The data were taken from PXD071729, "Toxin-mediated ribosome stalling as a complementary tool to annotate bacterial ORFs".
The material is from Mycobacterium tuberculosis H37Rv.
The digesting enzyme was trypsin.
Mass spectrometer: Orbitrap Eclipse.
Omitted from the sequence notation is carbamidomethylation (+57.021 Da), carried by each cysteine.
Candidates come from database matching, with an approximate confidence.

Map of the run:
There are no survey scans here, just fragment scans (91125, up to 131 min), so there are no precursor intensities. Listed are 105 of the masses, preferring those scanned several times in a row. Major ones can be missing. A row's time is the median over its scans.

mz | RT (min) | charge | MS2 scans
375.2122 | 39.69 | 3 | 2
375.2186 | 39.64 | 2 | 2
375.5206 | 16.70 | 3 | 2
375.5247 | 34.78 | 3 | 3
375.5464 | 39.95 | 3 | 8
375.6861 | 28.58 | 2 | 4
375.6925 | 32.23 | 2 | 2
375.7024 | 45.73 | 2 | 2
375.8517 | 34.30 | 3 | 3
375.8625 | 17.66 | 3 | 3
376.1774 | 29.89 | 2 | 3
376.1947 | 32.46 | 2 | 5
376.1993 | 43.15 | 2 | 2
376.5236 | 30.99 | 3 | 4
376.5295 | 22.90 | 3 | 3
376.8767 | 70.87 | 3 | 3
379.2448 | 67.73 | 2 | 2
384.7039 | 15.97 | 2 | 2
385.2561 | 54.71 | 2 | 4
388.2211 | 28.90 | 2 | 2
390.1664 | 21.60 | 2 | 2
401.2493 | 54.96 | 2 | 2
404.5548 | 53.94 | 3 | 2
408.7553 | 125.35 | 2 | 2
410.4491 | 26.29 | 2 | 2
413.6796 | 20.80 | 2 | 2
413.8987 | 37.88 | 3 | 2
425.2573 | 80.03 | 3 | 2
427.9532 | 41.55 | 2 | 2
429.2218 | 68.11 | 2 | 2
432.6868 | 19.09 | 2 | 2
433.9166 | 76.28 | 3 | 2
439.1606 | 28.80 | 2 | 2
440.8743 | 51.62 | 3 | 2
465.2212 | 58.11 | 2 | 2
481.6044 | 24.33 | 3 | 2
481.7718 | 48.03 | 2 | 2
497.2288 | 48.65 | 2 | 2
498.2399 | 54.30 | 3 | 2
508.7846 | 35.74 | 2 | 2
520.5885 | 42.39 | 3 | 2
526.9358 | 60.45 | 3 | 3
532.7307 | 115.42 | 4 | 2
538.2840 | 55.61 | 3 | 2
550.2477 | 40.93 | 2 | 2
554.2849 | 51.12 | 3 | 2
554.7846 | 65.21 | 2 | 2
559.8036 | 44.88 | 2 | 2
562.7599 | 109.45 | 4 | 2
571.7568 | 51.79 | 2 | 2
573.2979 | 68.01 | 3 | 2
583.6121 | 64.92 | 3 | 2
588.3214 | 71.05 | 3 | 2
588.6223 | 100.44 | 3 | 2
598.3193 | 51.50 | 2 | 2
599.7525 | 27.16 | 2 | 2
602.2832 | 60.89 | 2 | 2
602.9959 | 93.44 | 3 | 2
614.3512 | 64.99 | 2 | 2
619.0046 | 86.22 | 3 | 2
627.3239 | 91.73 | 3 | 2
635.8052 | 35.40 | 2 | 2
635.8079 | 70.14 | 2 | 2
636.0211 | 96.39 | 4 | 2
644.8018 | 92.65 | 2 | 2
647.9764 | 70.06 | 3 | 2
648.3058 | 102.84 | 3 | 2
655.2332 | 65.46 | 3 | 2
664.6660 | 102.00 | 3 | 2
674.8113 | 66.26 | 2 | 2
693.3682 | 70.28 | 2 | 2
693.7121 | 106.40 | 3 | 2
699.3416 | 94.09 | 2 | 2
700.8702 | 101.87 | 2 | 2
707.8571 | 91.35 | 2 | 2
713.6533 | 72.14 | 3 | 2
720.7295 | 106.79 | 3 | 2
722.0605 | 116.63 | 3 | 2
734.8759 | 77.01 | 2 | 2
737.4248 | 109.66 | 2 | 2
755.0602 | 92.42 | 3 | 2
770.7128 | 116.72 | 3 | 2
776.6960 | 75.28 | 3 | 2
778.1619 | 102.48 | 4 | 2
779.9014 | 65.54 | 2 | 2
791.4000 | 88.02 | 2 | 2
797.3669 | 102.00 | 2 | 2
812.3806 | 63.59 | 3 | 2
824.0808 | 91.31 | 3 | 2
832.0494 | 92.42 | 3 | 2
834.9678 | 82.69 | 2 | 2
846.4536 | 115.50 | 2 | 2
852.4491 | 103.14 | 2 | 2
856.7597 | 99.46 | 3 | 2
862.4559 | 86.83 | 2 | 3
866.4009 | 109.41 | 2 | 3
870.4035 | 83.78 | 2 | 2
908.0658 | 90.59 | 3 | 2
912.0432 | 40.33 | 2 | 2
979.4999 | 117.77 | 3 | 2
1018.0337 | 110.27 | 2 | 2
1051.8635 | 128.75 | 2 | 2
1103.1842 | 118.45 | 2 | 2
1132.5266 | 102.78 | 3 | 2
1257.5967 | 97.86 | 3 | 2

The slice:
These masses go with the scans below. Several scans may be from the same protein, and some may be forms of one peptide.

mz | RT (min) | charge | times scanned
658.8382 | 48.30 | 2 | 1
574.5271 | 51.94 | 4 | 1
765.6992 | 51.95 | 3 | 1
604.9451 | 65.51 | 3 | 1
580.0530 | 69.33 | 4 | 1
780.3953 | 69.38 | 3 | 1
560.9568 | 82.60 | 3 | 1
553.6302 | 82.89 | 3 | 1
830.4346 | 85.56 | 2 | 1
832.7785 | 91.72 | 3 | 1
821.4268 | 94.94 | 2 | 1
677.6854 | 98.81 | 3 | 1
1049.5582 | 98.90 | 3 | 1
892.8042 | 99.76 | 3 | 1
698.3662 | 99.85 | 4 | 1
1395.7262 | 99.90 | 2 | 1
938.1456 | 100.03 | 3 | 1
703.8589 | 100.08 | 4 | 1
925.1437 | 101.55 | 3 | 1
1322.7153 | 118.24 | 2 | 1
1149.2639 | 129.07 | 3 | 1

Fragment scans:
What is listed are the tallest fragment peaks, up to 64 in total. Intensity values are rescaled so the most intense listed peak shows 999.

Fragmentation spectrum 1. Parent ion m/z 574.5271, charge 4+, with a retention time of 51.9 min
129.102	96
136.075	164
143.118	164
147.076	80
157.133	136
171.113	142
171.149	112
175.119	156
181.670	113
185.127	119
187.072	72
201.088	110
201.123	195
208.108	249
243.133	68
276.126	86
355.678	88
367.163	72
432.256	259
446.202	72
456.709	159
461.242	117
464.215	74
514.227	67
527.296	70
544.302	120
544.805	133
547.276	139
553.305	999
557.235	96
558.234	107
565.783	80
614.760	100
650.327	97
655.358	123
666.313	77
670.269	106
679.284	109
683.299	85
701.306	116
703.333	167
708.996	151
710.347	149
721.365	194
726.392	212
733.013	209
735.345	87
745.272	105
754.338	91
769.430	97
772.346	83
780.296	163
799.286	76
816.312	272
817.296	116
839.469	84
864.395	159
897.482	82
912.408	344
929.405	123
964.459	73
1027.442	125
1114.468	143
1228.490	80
Assigned peaks:
y3 +REK	432.256
y4 +D	547.276
y5 +Y	710.347
y5++	355.678
y7 +SD	912.408
y7++	456.709
y8 +D	1027.442
y8++	514.227
y9 +S	1114.468
y10++ +N	614.760
y11++ +E	679.284
y16+++	666.313
y17+++ +Q	708.996
b2 +VA	171.113
y1-H2O	129.102
y11-H2O++	670.269
a2	143.118
internal-IRQE	527.296
Imm-Y	136.075
Proposed sequence: VAQIRQEIENSDSDYDREK
Match confidence: 99%
Also possible: nothing close

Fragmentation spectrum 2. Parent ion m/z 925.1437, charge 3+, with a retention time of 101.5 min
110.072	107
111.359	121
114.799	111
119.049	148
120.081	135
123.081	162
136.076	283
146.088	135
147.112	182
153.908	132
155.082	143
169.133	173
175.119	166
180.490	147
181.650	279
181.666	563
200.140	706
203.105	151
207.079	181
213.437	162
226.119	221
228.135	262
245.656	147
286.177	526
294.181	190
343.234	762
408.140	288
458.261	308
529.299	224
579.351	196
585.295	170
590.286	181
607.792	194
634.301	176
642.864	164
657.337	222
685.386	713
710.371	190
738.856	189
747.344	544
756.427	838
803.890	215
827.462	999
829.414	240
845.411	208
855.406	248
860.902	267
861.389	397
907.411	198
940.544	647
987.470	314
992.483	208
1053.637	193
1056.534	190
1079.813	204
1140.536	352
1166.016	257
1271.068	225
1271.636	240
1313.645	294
Assigned peaks:
y1 +K	147.112
y3 +PV	343.234
y4 +D	458.261
y5 +A	529.299
y7 +GV	685.386
y8 +A	756.427
y9 +A	827.462
y10 +L	940.544
y11 +L	1053.637
b2 +NL	228.135
b11	1056.534
b13++ +TG	607.792
b14 +V	1313.645
b14++	657.337
b15++ +Y	738.856
b17++ +ED	860.902
b12-NH3	1140.536
a2	200.140
internal-PAG	226.119
internal-YED	408.140
Imm-H	110.072
Imm-Y	136.076
Proposed sequence: NLPAGHGLN(-nh3)AQTGVYEDLLAAGVADPVK
Match confidence: 55%
Also possible: NLPAGHGLNAQ(-nh3)TGVYEDLLAAGVADPVK (10%)
Same sequence; the site is what is uncertain.

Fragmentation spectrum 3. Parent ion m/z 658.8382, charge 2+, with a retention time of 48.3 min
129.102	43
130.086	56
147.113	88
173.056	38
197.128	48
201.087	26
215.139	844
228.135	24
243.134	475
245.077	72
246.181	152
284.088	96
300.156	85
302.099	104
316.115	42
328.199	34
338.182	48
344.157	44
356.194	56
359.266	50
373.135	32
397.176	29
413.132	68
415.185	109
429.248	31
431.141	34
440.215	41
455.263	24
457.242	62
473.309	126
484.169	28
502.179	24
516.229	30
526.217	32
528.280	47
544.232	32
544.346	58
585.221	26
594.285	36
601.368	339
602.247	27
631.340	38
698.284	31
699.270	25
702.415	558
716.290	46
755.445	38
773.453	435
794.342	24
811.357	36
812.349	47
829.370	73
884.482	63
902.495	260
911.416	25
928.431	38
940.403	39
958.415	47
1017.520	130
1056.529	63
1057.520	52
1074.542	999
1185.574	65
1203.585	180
Assigned peaks:
y1 +K	147.113
y2 +V	246.181
y3 +I	359.266
y4 +N	473.309
y5 +A	544.346
y6 +G	601.368
y7 +T	702.415
y8 +A	773.453
y9 +E	902.495
y10 +D	1017.520
y11 +G	1074.542
y12 +E	1203.585
b2 +LE	243.134
b3 +G	300.156
b4 +D	415.185
b10	958.415
y1-H2O	129.102
y1-NH3	130.086
y8-H2O	755.445
y9-H2O	884.482
y11-H2O	1056.529
y11-NH3	1057.520
y12-H2O	1185.574
b4-H2O	397.176
b5-H2O	526.217
b10-H2O	940.403
a2	215.139
internal-GD	173.056
internal-EA	201.087
internal-NI	228.135
internal-DE	245.077
internal-EGD-H2O	284.088
internal-EGD	302.099
internal-DEA	316.115
internal-TGAN	344.157
internal-GANI	356.194
internal-GDEA	373.135
internal-EGDE	431.141
Proposed sequence: LEGDEATGANIVK
Match confidence: 99%
Also possible: nothing close

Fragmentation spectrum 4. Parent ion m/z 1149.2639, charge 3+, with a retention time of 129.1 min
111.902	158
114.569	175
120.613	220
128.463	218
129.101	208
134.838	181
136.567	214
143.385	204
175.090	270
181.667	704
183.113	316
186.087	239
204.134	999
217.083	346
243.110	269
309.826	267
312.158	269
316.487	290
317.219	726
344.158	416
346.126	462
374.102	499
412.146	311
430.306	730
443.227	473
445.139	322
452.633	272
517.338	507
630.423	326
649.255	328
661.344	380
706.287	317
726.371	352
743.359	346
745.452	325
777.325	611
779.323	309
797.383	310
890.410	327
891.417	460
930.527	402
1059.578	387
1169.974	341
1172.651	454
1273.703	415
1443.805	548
Assigned peaks:
y2 +GK	204.134
y3 +L	317.219
y4 +L	430.306
y5 +S	517.338
y6 +L	630.423
y7 +D	745.452
y9 +NA	930.527
y10 +E	1059.578
y11 +L	1172.651
y12 +T	1273.703
y14 +GL	1443.805
b6	706.287
b7 +A	777.325
b8 +I	890.410
y1-H2O	129.101
a2	175.090
internal-GQ	186.087
internal-SE	217.083
internal-GGQ	243.110
internal-TGGQ	344.158
internal-SEE	346.126
Proposed sequence: AMLQDM(ox)AILTGGQVISEEVGLTLENADLSLLGK
Match confidence: 60%
Also possible: AM(ox)LQDMAILTGGQVISEEVGLTLENADLSLLGK (30%)
Same sequence; the site is what is uncertain.

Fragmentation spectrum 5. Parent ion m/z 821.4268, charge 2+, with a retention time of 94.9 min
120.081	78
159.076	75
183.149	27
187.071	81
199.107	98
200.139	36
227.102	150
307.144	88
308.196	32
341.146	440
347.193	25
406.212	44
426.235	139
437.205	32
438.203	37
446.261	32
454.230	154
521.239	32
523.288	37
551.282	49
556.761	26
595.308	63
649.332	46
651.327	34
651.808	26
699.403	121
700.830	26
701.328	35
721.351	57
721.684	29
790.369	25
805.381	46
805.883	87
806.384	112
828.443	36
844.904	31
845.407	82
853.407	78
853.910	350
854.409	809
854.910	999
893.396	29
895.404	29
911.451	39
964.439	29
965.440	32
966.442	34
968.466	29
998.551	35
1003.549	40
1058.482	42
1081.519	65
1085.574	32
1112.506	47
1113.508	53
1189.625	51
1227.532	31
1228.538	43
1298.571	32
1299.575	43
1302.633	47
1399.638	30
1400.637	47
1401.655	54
Assigned peaks:
y3 +AEK	347.193
y4 +V	446.261
y7 +PGV	699.403
y8 +E	828.443
y10 +GL	998.551
y11 +S	1085.574
b7	701.328
y8-NH3++	406.212
Imm-F	120.081
Proposed sequence: (pyro)-QIAFNSGLEPGVVAEK
Match confidence: 90%
Also possible: nothing close
Probable co-eluting peptide: DAIPENLPPLTADFAEDKDVCK (3+), giving b2 187.071, y2 307.144, y4 521.239, y5 649.332, y7 893.396, y8 964.439

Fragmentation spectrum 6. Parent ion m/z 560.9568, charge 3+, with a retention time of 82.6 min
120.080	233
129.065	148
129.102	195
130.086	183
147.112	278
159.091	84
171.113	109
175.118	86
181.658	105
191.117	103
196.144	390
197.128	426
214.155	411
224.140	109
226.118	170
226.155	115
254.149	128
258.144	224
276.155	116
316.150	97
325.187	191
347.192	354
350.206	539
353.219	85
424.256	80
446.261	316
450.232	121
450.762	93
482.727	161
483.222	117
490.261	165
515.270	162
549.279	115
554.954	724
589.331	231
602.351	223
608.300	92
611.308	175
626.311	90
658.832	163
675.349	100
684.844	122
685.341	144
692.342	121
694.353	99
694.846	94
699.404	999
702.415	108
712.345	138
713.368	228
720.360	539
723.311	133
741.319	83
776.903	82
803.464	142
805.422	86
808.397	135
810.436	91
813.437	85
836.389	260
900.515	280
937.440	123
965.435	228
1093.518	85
Relative to scan 5, this peptide measures about 39.01 Da heavier. The peaks in common include scan 5's y3, y4 and y7.
Assigned peaks:
y1 +K	147.112
y2 +E	276.155
y3 +A	347.192
y4 +V	446.261
y6 +GV	602.351
y7 +P	699.404
y7++	350.206
y12++	611.308
y13++ +F	684.844
y14++ +A	720.360
y15++ +I	776.903
y1-H2O	129.102
y1-NH3	130.086
y2-H2O	258.144
b2-H2O	224.140
b9-NH3	965.435
a2	214.155
precursor-H2O+++	554.954
internal-GL	171.113
internal-PGV	254.149
internal-PGVV	353.219
internal-PGVVA	424.256
Imm-F	120.080
y13++ 13C	685.341
Proposed sequence: QIAFNSGLEPGVVAEK with a sodium ion in place of a proton (+21.982 Da); the site is not settled
Match confidence: 90%
Also possible: nothing close

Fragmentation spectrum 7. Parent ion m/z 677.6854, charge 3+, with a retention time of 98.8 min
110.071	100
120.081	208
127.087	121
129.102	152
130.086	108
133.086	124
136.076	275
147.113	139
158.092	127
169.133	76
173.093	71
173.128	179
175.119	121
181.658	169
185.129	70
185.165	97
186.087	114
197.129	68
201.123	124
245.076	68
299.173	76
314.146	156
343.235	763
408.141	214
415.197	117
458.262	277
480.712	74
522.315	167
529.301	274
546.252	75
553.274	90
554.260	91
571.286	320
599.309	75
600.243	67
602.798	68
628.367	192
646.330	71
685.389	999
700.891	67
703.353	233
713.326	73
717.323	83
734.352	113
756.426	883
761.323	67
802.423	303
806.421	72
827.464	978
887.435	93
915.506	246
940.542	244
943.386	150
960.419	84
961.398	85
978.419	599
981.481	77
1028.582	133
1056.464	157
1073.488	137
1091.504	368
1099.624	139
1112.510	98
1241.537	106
Assigned peaks:
y1 +K	147.113
y3 +PV	343.235
y4 +D	458.262
y5 +A	529.301
y6 +V	628.367
y7 +G	685.389
y8 +A	756.426
y9 +A	827.464
y10 +L	940.542
b2 +NA	186.087
b3 +Q	314.146
b4 +T	415.197
b6 +GV	571.286
b7 +Y	734.352
b9 +ED	978.419
b10 +L	1091.504
y1-H2O	129.102
y1-NH3	130.086
b6-H2O	553.274
b6-NH3	554.260
b7-NH3	717.323
b9-NH3	961.398
b10-H2O	1073.488
a2	158.092
internal-PV-CO	169.133
internal-LA	185.129
internal-PV	197.129
internal-ED	245.076
internal-AAGV	299.173
internal-YED	408.141
Imm-Y	136.076
Proposed sequence: NAQTGVYEDLLAAGVADPVK
Match confidence: 99%
Also possible: nothing close

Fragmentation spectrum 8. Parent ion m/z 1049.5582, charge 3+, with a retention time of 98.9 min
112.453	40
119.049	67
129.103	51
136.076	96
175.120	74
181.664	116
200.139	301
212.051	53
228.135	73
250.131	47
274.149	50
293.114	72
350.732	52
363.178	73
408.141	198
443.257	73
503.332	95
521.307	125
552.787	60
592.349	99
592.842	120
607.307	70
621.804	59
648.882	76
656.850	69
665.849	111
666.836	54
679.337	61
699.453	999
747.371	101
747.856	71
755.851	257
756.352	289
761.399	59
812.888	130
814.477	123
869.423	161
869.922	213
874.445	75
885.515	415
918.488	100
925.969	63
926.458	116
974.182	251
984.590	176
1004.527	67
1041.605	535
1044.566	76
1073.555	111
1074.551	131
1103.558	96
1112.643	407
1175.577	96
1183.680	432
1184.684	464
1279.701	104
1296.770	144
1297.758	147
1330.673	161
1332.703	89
Assigned peaks:
y1 +R	175.120
y4 +KVT	503.332
y6 +PV	699.453
y7 +D	814.477
y8 +A	885.515
y8++	443.257
y9 +V	984.590
y10 +G	1041.605
y10++	521.307
y11 +A	1112.643
y12 +A	1183.680
y12++	592.349
y13 +L	1296.770
y13++	648.882
b2 +NL	228.135
b9	874.445
b11 +AQ	1073.555
b14 +TGV	1330.673
b14++	665.849
b15++ +Y	747.371
b17++ +ED	869.423
b18++ +L	925.969
b13-H2O++	607.307
b14-H2O++	656.850
a2	200.139
internal-YE	293.114
internal-PAGH	363.178
internal-YED	408.141
Imm-Y	136.076
b17++ 13C	869.922
b11 13C	1074.551
y12 13C	1184.684
Proposed sequence: NLPAGHGLNAQTGVYEDLLAAGVADPVKVTR
Match confidence: 99%
Also possible: nothing close

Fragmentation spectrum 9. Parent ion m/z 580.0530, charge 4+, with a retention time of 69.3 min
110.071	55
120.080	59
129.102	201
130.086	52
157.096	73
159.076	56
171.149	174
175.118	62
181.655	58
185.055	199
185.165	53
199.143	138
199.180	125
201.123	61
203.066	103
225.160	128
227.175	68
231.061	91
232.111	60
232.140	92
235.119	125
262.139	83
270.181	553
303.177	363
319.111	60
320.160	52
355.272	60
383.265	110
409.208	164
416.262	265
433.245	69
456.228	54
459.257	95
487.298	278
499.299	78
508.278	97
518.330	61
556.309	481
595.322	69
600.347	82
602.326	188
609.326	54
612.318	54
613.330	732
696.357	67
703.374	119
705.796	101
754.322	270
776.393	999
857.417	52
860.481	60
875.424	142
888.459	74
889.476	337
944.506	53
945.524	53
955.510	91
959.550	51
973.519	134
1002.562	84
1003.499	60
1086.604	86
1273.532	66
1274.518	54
Assigned peaks:
y1 +R	175.118
y2 +G	232.140
y3 +A	303.177
y4 +I	416.262
y5 +A	487.298
y6 +D	602.326
y7 +T	703.374
y9 +GD	875.424
b2 +VV	199.143
b9	973.519
b10 +I	1086.604
y9-H2O	857.417
b9-H2O	955.510
a2	171.149
a9	945.524
Proposed sequence: VVVTKDETTIVEGAGDTDAIAGR
Match confidence: 99%
Also possible: nothing close

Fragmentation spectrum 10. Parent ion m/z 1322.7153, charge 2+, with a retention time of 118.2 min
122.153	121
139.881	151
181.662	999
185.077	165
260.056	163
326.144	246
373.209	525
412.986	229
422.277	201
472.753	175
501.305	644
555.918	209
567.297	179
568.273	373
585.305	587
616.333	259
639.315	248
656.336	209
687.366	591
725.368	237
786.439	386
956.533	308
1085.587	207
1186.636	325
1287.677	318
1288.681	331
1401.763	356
Assigned peaks:
y3 +PEK	373.209
y4 +K	501.305
y5 +D	616.333
y6 +A	687.366
y7 +V	786.439
y9 +AV	956.533
y10 +E	1085.587
y11 +T	1186.636
y12 +T	1287.677
b6	585.305
b7 +A	656.336
b6-H2O	567.297
b6-NH3	568.273
b7-NH3	639.315
b8-H2O	725.368
y12 13C	1288.681
Proposed sequence: SALQNAASIAGLFLTTEAVVADKPEK
Match confidence: 90%
Also possible: nothing close

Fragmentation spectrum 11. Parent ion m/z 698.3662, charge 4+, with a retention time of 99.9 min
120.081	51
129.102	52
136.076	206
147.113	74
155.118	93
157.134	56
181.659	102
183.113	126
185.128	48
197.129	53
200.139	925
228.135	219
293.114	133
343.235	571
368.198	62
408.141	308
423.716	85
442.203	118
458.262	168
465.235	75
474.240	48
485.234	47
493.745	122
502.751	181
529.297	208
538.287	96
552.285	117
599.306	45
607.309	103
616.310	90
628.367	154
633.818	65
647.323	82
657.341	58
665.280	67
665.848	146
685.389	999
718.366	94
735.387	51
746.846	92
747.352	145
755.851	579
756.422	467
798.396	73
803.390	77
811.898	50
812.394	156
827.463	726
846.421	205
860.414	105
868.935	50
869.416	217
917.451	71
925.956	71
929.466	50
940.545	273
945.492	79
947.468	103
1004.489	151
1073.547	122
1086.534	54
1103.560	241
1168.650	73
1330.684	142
Compared with scan 8, this peptide measures about 356.22 Da lighter. Shared peaks include that scan's b2, b11, b14, b14++, b17++ and b18++. Shifted by that mass: scan 8's y4 to 147.113 (y1 here), y6 to 343.235 (y3 here), y7 to 458.262 (y4 here), y8 to 529.297 (y5 here), y9 to 628.367 (y6 here).
Assigned peaks:
y1 +K	147.113
y3 +PV	343.235
y4 +D	458.262
y5 +A	529.297
y6 +V	628.367
y7 +G	685.389
y8 +A	756.422
y9 +A	827.463
y10 +L	940.545
y12 +DL	1168.650
b2 +NL	228.135
b7	647.323
b10 +LNA	945.492
b11 +Q	1073.547
b13++ +TG	616.310
b14 +V	1330.684
b14++	665.848
b16++ +YE	811.898
b17++ +D	869.416
b18++ +L	925.956
y1-H2O	129.102
b13-H2O++	607.309
b14-NH3++	657.341
b16-NH3++	803.390
b17-H2O++	860.414
b18-NH3++	917.451
a2	200.139
internal-LA-CO	157.134
internal-LA	185.128
internal-PV	197.129
internal-YE	293.114
internal-YED	408.141
Imm-Y	136.076
Proposed sequence: NLPAGHGLNAQTGVYEDLLAAGVADPVK
Match confidence: 99%
Also possible: nothing close

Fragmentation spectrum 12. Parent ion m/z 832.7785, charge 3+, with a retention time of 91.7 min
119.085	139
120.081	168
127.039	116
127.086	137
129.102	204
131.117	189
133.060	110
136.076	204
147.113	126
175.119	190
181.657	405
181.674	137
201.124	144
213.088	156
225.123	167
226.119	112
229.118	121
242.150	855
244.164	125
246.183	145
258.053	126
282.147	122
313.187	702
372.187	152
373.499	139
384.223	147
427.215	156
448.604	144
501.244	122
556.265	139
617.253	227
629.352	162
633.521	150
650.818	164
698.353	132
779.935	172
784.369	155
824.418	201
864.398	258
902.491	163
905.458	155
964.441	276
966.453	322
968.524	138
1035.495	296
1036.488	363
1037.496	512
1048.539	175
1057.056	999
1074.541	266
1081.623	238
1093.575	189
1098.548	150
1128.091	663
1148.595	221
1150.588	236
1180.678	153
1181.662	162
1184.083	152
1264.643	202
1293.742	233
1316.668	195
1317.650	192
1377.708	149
Against scan 3, this peptide measures about 1179.65 Da heavier. The peaks in common include scan 3's y1, y2, y9 and y11.
Assigned peaks:
y1 +K	147.113
y2 +V	246.183
y9	902.491
y11 +GD	1074.541
y13 +LE	1316.668
y20++	1057.056
y22++ +AA	1128.091
b2 +LQ	242.150
b3 +A	313.187
b4 +A	384.223
b12	1293.742
y1-H2O	129.102
y20-NH3++	1048.539
b2-NH3	225.123
internal-PTLDE	556.265
Proposed sequence: LQAAPTLDELKLEGDEATGANIVK
Match confidence: 90%
Also possible: nothing close

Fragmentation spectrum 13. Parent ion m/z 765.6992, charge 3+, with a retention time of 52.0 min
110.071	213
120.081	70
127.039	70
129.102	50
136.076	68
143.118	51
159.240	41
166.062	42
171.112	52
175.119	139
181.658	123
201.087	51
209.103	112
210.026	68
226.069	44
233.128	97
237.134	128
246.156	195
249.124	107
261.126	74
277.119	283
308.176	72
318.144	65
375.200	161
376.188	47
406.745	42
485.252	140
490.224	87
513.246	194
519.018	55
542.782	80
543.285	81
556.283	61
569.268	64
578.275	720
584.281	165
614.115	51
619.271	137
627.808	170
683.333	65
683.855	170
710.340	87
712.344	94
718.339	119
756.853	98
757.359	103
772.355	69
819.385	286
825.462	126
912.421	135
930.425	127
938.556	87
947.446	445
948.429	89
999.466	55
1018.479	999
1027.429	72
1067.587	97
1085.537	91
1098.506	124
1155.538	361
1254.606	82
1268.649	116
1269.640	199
The same neutral mass as scan 1, in a different charge state and at about the same time. Shared peaks include scan 1's b2, y5, y7 and y8.
Assigned peaks:
y5	710.340
y7 +SD	912.421
y8 +D	1027.429
y18++	1098.506
b2 +VA	171.112
b7	825.462
b8 +I	938.556
b9 +E	1067.587
b11 +NS	1268.649
y1-H2O	129.102
b12-H2O++	683.333
a2	143.118
Imm-Y	136.076
Proposed sequence: VAQIRQEIENSDSDYDREK
Match confidence: 90%
Also possible: nothing close
Probable co-eluting peptide: FEVHAQTVEDEAR (2+), giving y1 175.119, y2 246.156, b2 277.119, y3 375.200, b3 376.188, y4 490.224, b4 513.246, b5 584.281, b6 712.344, y6 718.339, y7 819.385, y8 947.446, y9 1018.479, y10 1155.538, y11 1254.606

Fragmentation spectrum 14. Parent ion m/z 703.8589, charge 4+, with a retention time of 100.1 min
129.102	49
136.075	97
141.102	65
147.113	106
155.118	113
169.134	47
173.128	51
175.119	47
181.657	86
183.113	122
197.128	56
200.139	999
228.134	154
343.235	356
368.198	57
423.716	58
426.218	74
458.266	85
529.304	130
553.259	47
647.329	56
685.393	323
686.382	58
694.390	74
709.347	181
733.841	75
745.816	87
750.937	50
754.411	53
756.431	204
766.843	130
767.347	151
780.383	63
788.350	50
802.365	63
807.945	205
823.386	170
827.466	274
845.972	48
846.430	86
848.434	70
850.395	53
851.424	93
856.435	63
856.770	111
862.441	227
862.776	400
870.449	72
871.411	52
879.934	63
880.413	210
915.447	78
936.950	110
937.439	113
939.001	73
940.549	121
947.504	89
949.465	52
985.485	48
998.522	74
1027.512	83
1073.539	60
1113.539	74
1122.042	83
Assigned peaks:
y1 +K	147.113
y3 +PV	343.235
y4 +D	458.266
y5 +A	529.304
y7 +GV	685.393
y8 +A	756.431
y9 +A	827.466
y10 +L	940.549
y17++	870.449
y26+++	862.441
b2 +NL	228.134
b7	647.329
b11	1073.539
b17++	880.413
b18++ +L	936.950
y1-H2O	129.102
b9-H2O	856.435
b17-H2O++	871.411
a2	200.139
internal-PV-CO	169.134
internal-PV	197.128
Imm-Y	136.075
y26+++ 13C	862.776
Proposed sequence: NLPAGHGLNAQTGVYEDLLAAGVADPVK and a sodium ion in place of a proton (+21.982 Da), position not fixed by the fragments
Match confidence: 40%
Also possible: nothing close

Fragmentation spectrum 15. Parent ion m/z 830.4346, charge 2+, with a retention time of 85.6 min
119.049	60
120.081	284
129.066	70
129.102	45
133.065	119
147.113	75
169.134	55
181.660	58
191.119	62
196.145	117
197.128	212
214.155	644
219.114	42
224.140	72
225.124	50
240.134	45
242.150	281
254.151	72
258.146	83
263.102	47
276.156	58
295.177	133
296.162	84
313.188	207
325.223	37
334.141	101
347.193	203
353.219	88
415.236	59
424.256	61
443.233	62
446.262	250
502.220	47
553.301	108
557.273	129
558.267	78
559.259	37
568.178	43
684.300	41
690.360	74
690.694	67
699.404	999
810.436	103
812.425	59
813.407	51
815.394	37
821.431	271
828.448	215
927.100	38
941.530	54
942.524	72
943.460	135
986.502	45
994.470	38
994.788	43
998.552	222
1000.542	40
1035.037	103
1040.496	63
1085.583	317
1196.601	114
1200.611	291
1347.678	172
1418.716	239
Compared with scan 5, the neutral mass is about 18.02 Da heavier. The peaks in common include scan 5's y3, y4, y7, y8, y10 and y11.
Assigned peaks:
y1 +K	147.113
y2 +E	276.156
y3 +A	347.193
y4 +V	446.262
y7 +PGV	699.404
y8 +E	828.448
y9 +L	941.530
y10 +G	998.552
y11 +S	1085.583
y12 +N(deam)	1200.611
y13 +F	1347.678
y14 +A	1418.716
b2 +QI	242.150
b3 +A	313.188
y1-H2O	129.102
y2-H2O	258.146
y8-H2O	810.436
b2-H2O	224.140
b2-NH3	225.124
b3-H2O	295.177
b3-NH3	296.162
b4-NH3	443.233
b5-H2O	557.273
b8-NH3	815.394
b9-H2O	943.460
b10-H2O	1040.496
b12-H2O	1196.601
a2	214.155
precursor-H2O++	821.431
internal-AF-CO	191.119
internal-AF	219.114
internal-PGV	254.151
internal-FN(deam)	263.102
internal-AFN(deam)	334.141
internal-PGVV	353.219
internal-PGVVA	424.256
internal-PGVVAE	553.301
Imm-F	120.081
Proposed sequence: QIAFN(deam)SGLEPGVVAEK
Match confidence: 99%
Also possible: nothing close

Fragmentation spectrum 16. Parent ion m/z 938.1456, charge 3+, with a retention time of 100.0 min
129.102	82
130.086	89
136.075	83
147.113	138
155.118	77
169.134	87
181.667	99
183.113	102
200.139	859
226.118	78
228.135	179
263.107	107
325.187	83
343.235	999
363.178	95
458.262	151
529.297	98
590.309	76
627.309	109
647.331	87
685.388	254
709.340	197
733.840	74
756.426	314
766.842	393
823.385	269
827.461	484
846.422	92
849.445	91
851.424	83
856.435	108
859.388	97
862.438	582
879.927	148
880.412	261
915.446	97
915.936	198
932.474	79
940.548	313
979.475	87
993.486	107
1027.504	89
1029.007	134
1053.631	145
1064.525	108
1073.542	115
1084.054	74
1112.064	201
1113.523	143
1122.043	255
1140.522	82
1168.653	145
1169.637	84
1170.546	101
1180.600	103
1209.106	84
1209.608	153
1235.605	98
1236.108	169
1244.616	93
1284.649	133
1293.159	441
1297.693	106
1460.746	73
Assigned peaks: no assignments
Proposed sequence: no peptide assigned

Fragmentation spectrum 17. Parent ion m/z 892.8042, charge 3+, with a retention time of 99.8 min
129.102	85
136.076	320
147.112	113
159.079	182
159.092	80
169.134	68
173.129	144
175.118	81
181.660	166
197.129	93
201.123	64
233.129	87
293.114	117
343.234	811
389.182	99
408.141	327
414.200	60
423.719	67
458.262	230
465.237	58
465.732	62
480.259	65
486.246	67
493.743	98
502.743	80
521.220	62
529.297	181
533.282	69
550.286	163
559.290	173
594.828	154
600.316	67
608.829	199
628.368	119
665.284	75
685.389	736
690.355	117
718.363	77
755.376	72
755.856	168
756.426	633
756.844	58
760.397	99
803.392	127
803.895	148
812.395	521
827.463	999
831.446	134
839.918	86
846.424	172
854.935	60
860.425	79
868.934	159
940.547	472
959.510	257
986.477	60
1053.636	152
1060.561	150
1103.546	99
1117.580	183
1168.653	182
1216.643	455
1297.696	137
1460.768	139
Relative to scan 11, the neutral mass is about 114.04 Da lighter. Recurring here: that scan's y4, y5, y6, y7, y8, y9, y10 and y12. Shifted by that mass, divided by the ion's charge: scan 11's b7 to 533.282 (b6 here), b10 to 831.446 (b9 here), b11 to 959.510 (b10 here), b13++ to 559.290 (b12++ here), b14 to 1216.643 (b13 here).
Assigned peaks:
y1 +K	147.112
y3 +PV	343.234
y4 +D	458.262
y5 +A	529.297
y6 +V	628.368
y7 +G	685.389
y8 +A	756.426
y9 +A	827.463
y10 +L	940.547
y11 +L	1053.636
y12 +D	1168.653
y13 +E	1297.696
y14 +Y	1460.768
b6	533.282
b9 +LNA	831.446
b10 +Q	959.510
b10++	480.259
b11 +T	1060.561
b12 +G	1117.580
b12++	559.290
b13 +V	1216.643
b13++	608.829
b14++ +Y	690.355
b16++ +ED	812.395
b17++ +L	868.934
y1-H2O	129.102
b12-H2O++	550.286
b13-NH3++	600.316
b16-H2O++	803.392
b17-NH3++	860.425
internal-PV-CO	169.134
internal-PV	197.129
internal-YE	293.114
internal-YED	408.141
Imm-Y	136.076
b16-H2O++ 13C	803.895
Proposed sequence: LPAGHGLNAQTGVYEDLLAAGVADPVK
Match confidence: 99%
Also possible: nothing close

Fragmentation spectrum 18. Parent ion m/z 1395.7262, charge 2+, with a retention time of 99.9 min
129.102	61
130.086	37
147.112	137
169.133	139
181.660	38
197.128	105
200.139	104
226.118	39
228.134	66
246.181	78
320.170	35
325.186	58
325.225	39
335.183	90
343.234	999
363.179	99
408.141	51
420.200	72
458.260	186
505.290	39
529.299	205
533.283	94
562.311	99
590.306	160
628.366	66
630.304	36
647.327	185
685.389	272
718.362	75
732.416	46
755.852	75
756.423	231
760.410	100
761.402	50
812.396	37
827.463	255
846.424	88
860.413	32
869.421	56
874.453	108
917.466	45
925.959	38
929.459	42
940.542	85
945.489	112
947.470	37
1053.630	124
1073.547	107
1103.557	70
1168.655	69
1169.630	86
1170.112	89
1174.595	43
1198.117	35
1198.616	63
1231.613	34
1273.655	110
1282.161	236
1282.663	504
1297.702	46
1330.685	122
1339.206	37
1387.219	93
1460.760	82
Same neutral mass as scan 11, at another charge and at about the same time. Shared peaks include that scan's y4, y5, y6, y7, y8, y9, y10 and y12.
Assigned peaks:
y1 +K	147.112
y2 +V	246.181
y3 +P	343.234
y4 +D	458.260
y5 +A	529.299
y6 +V	628.366
y7 +G	685.389
y8 +A	756.423
y9 +A	827.463
y10 +L	940.542
y11 +L	1053.630
y12 +D	1168.655
y13 +E	1297.702
y14 +Y	1460.760
y24++	1198.117
y26++ +PA	1282.161
b2 +NL	228.134
b3 +P	325.186
b6 +AGH	590.306
b7 +G	647.327
b8 +L	760.410
b9 +N	874.453
b10 +A	945.489
b11 +Q	1073.547
b12 +T	1174.595
b13 +G	1231.613
b14 +V	1330.685
b17++ +YED	869.421
b18++ +L	925.959
y1-H2O	129.102
y1-NH3	130.086
y3-H2O	325.225
y26-NH3++	1273.655
b7-NH3	630.304
b17-H2O++	860.413
a2	200.139
a6	562.311
a8	732.416
precursor-NH3++	1387.219
internal-PV-CO	169.133
internal-PV	197.128
internal-PAG	226.118
internal-PAGH	363.179
internal-YED	408.141
internal-PAGHG	420.200
internal-PAGHGL	533.283
y24++ 13C	1198.616
y26++ 13C	1282.663
Proposed sequence: NLPAGHGLNAQTGVYEDLLAAGVADPVK
Match confidence: 99%
Also possible: nothing close

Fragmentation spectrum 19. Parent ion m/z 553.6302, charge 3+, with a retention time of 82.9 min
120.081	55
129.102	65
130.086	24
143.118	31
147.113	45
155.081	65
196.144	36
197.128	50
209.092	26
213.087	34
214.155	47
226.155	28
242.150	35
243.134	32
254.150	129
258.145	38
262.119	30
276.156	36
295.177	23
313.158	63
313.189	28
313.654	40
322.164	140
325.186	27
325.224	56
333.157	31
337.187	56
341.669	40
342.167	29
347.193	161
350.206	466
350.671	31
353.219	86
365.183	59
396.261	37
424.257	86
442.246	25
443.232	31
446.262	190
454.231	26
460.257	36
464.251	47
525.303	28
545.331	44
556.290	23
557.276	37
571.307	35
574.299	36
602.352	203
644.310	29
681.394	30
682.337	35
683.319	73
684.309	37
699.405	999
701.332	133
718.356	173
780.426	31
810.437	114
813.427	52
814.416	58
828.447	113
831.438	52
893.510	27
Compared with scan 15, this peptide measures about 0.99 Da lighter. Shared peaks include that scan's b2, b3, y1, y2, y3, y4, y7 and y8.
Assigned peaks:
y1 +K	147.113
y2 +E	276.156
y3 +A	347.193
y4 +V	446.262
y5 +V	545.331
y6 +G	602.352
y7 +P	699.405
y7++	350.206
y8 +E	828.447
b2 +QI	242.150
b3 +A	313.189
b4 +F	460.257
b5 +N	574.299
b7 +SG	718.356
b8 +L	831.438
y1-H2O	129.102
y1-NH3	130.086
y2-H2O	258.145
y7-H2O	681.394
y8-H2O	810.437
b3-H2O	295.177
b4-H2O	442.246
b4-NH3	443.232
b5-H2O	556.290
b5-NH3	557.276
b6-NH3	644.310
b7-NH3	701.332
b8-H2O	813.427
b8-NH3	814.416
a2	214.155
internal-PG	155.081
internal-LE	243.134
internal-PGV	254.150
internal-FN	262.119
internal-AFN	333.157
internal-PGVV	353.219
internal-PGVVA	424.257
Imm-F	120.081
Proposed sequence: QIAFNSGLEPGVVAEK
Match confidence: 99%
Also possible: nothing close

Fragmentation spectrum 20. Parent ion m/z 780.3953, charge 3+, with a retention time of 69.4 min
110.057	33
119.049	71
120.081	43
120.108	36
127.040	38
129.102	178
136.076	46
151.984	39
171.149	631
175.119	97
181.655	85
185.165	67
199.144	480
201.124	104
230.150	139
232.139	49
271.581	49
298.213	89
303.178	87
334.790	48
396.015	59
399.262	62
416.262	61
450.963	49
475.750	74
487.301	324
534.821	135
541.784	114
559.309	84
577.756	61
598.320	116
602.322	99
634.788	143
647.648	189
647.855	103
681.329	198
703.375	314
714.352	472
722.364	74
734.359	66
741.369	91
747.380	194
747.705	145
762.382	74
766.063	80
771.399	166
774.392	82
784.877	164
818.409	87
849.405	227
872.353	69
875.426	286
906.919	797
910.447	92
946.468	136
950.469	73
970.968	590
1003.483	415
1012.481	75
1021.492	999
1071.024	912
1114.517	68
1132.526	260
Against scan 9, this peptide measures about 21.98 Da heavier. Recurring here: that scan's y1, y2, y3, y4, y5, y6, y7 and y9.
Assigned peaks:
y1 +R	175.119
y2 +G	232.139
y3 +A	303.178
y4 +I	416.262
y5 +A	487.301
y6 +D	602.322
y7 +T	703.375
y8 +D	818.409
y9 +G	875.426
y10 +A	946.468
y11 +G	1003.483
y12++ +E(na)	577.756
y15++ +TIV	734.359
y16++ +T	784.877
y17++ +E	849.405
y18++ +D	906.919
y19++ +K	970.968
y20++ +T	1021.492
y20+++	681.329
y21++ +V	1071.024
y21+++	714.352
b2 +VV	199.144
b3 +V	298.213
b4 +T	399.262
y20-H2O++	1012.481
a2	171.149
precursor-H2O+++	774.392
internal-VT	201.124
internal-TK	230.150
Proposed sequence: VVVTKDETTIVEGAGDTDAIAGR + a sodium ion in place of a proton (+21.982 Da) (site open)
Match confidence: 90%
Also possible: nothing close

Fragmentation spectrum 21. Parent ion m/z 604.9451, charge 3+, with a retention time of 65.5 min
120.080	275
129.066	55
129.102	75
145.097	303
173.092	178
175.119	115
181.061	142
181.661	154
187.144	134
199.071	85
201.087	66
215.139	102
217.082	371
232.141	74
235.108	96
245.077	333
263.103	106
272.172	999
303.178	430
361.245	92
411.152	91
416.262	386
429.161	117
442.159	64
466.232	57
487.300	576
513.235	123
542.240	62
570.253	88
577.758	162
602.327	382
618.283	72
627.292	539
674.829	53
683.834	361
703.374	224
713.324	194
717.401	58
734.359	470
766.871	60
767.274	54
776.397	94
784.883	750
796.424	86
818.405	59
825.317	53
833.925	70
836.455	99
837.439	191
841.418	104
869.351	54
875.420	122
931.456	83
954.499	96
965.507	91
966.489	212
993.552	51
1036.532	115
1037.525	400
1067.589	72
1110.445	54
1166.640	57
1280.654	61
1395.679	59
Compared with scan 20, the neutral mass is about 526.35 Da lighter. The peaks in common include that scan's y5, y6, y7, y8, y9, y12++, y15++ and y16++.
Assigned peaks:
y1 +R	175.119
y2 +G	232.141
y3 +A	303.178
y4 +I	416.262
y5 +A	487.300
y6 +D	602.327
y7 +T	703.374
y8 +D	818.405
y9 +G	875.420
y12++ +E(na)GA	577.758
y13++ +V	627.292
y14++ +I	683.834
y15++ +T	734.359
y16++ +T	784.883
b2 +DE	245.077
y13-H2O++	618.283
y14-H2O++	674.829
b4-H2O	429.161
a2	217.082
internal-GA	129.066
internal-TI-CO	187.144
internal-TI	215.139
Proposed sequence: DETTIVEGAGDTDAIAGR with a sodium ion in place of a proton (+21.982 Da) (unlocalised)
Match confidence: 90%
Also possible: nothing close

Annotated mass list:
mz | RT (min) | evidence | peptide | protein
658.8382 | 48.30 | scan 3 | LEGDEATGANIVK | groEL2
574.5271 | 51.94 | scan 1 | VAQIRQEIENSDSDYDREK | groEL2
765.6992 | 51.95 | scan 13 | VAQIRQEIENSDSDYDREK | groEL2
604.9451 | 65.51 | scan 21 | DETTIVEGAGDTDAIAGR with a sodium ion in place of a proton (+21.982 Da); the site is not settled | groEL2
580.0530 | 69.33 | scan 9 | VVVTKDETTIVEGAGDTDAIAGR | groEL2
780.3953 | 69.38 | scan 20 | VVVTKDETTIVEGAGDTDAIAGR with a sodium ion in place of a proton (+21.982 Da) (unlocalised) | groEL2
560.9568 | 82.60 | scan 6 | QIAFNSGLEPGVVAEK plus a sodium ion in place of a proton (+21.982 Da), site not determined | groEL2
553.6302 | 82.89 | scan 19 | QIAFNSGLEPGVVAEK | groEL2
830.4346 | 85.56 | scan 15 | QIAFN(deam)SGLEPGVVAEK | groEL2
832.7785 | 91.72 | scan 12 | LQAAPTLDELKLEGDEATGANIVK | groEL2
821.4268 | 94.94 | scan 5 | (pyro)-QIAFNSGLEPGVVAEK | groEL2
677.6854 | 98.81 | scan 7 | NAQTGVYEDLLAAGVADPVK | groEL2
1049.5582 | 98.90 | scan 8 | NLPAGHGLNAQTGVYEDLLAAGVADPVKVTR | groEL2
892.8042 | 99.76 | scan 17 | LPAGHGLNAQTGVYEDLLAAGVADPVK | groEL2
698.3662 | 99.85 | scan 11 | NLPAGHGLNAQTGVYEDLLAAGVADPVK | groEL2
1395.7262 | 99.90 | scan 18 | NLPAGHGLNAQTGVYEDLLAAGVADPVK | groEL2
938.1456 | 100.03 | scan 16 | not assigned | -
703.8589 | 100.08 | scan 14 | NLPAGHGLNAQTGVYEDLLAAGVADPVK + a sodium ion in place of a proton (+21.982 Da) (site open) (only a guess) | groEL2, if the peptide is right
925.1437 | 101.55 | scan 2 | NLPAGHGLN(-nh3)AQTGVYEDLLAAGVADPVK (uncertain) | groEL2, if the peptide is right
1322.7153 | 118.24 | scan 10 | SALQNAASIAGLFLTTEAVVADKPEK | groEL2
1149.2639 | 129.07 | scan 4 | AMLQDM(ox)AILTGGQVISEEVGLTLENADLSLLGK (site uncertain) | groEL2

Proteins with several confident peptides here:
- Scans 1, 3, 4, 5, 6, 7, 8, 9, 10, 11, 12, 13, 15, 17, 18, 19, 20 and 21: 12 peptides of Chaperonin GroEL 2 (groEL2, P9WPE7). These scans cover residues 285-317, 321-362, 418-441, 450-465 and 468-524 of its 540 residues. Scans 2 and 14 may belong here too.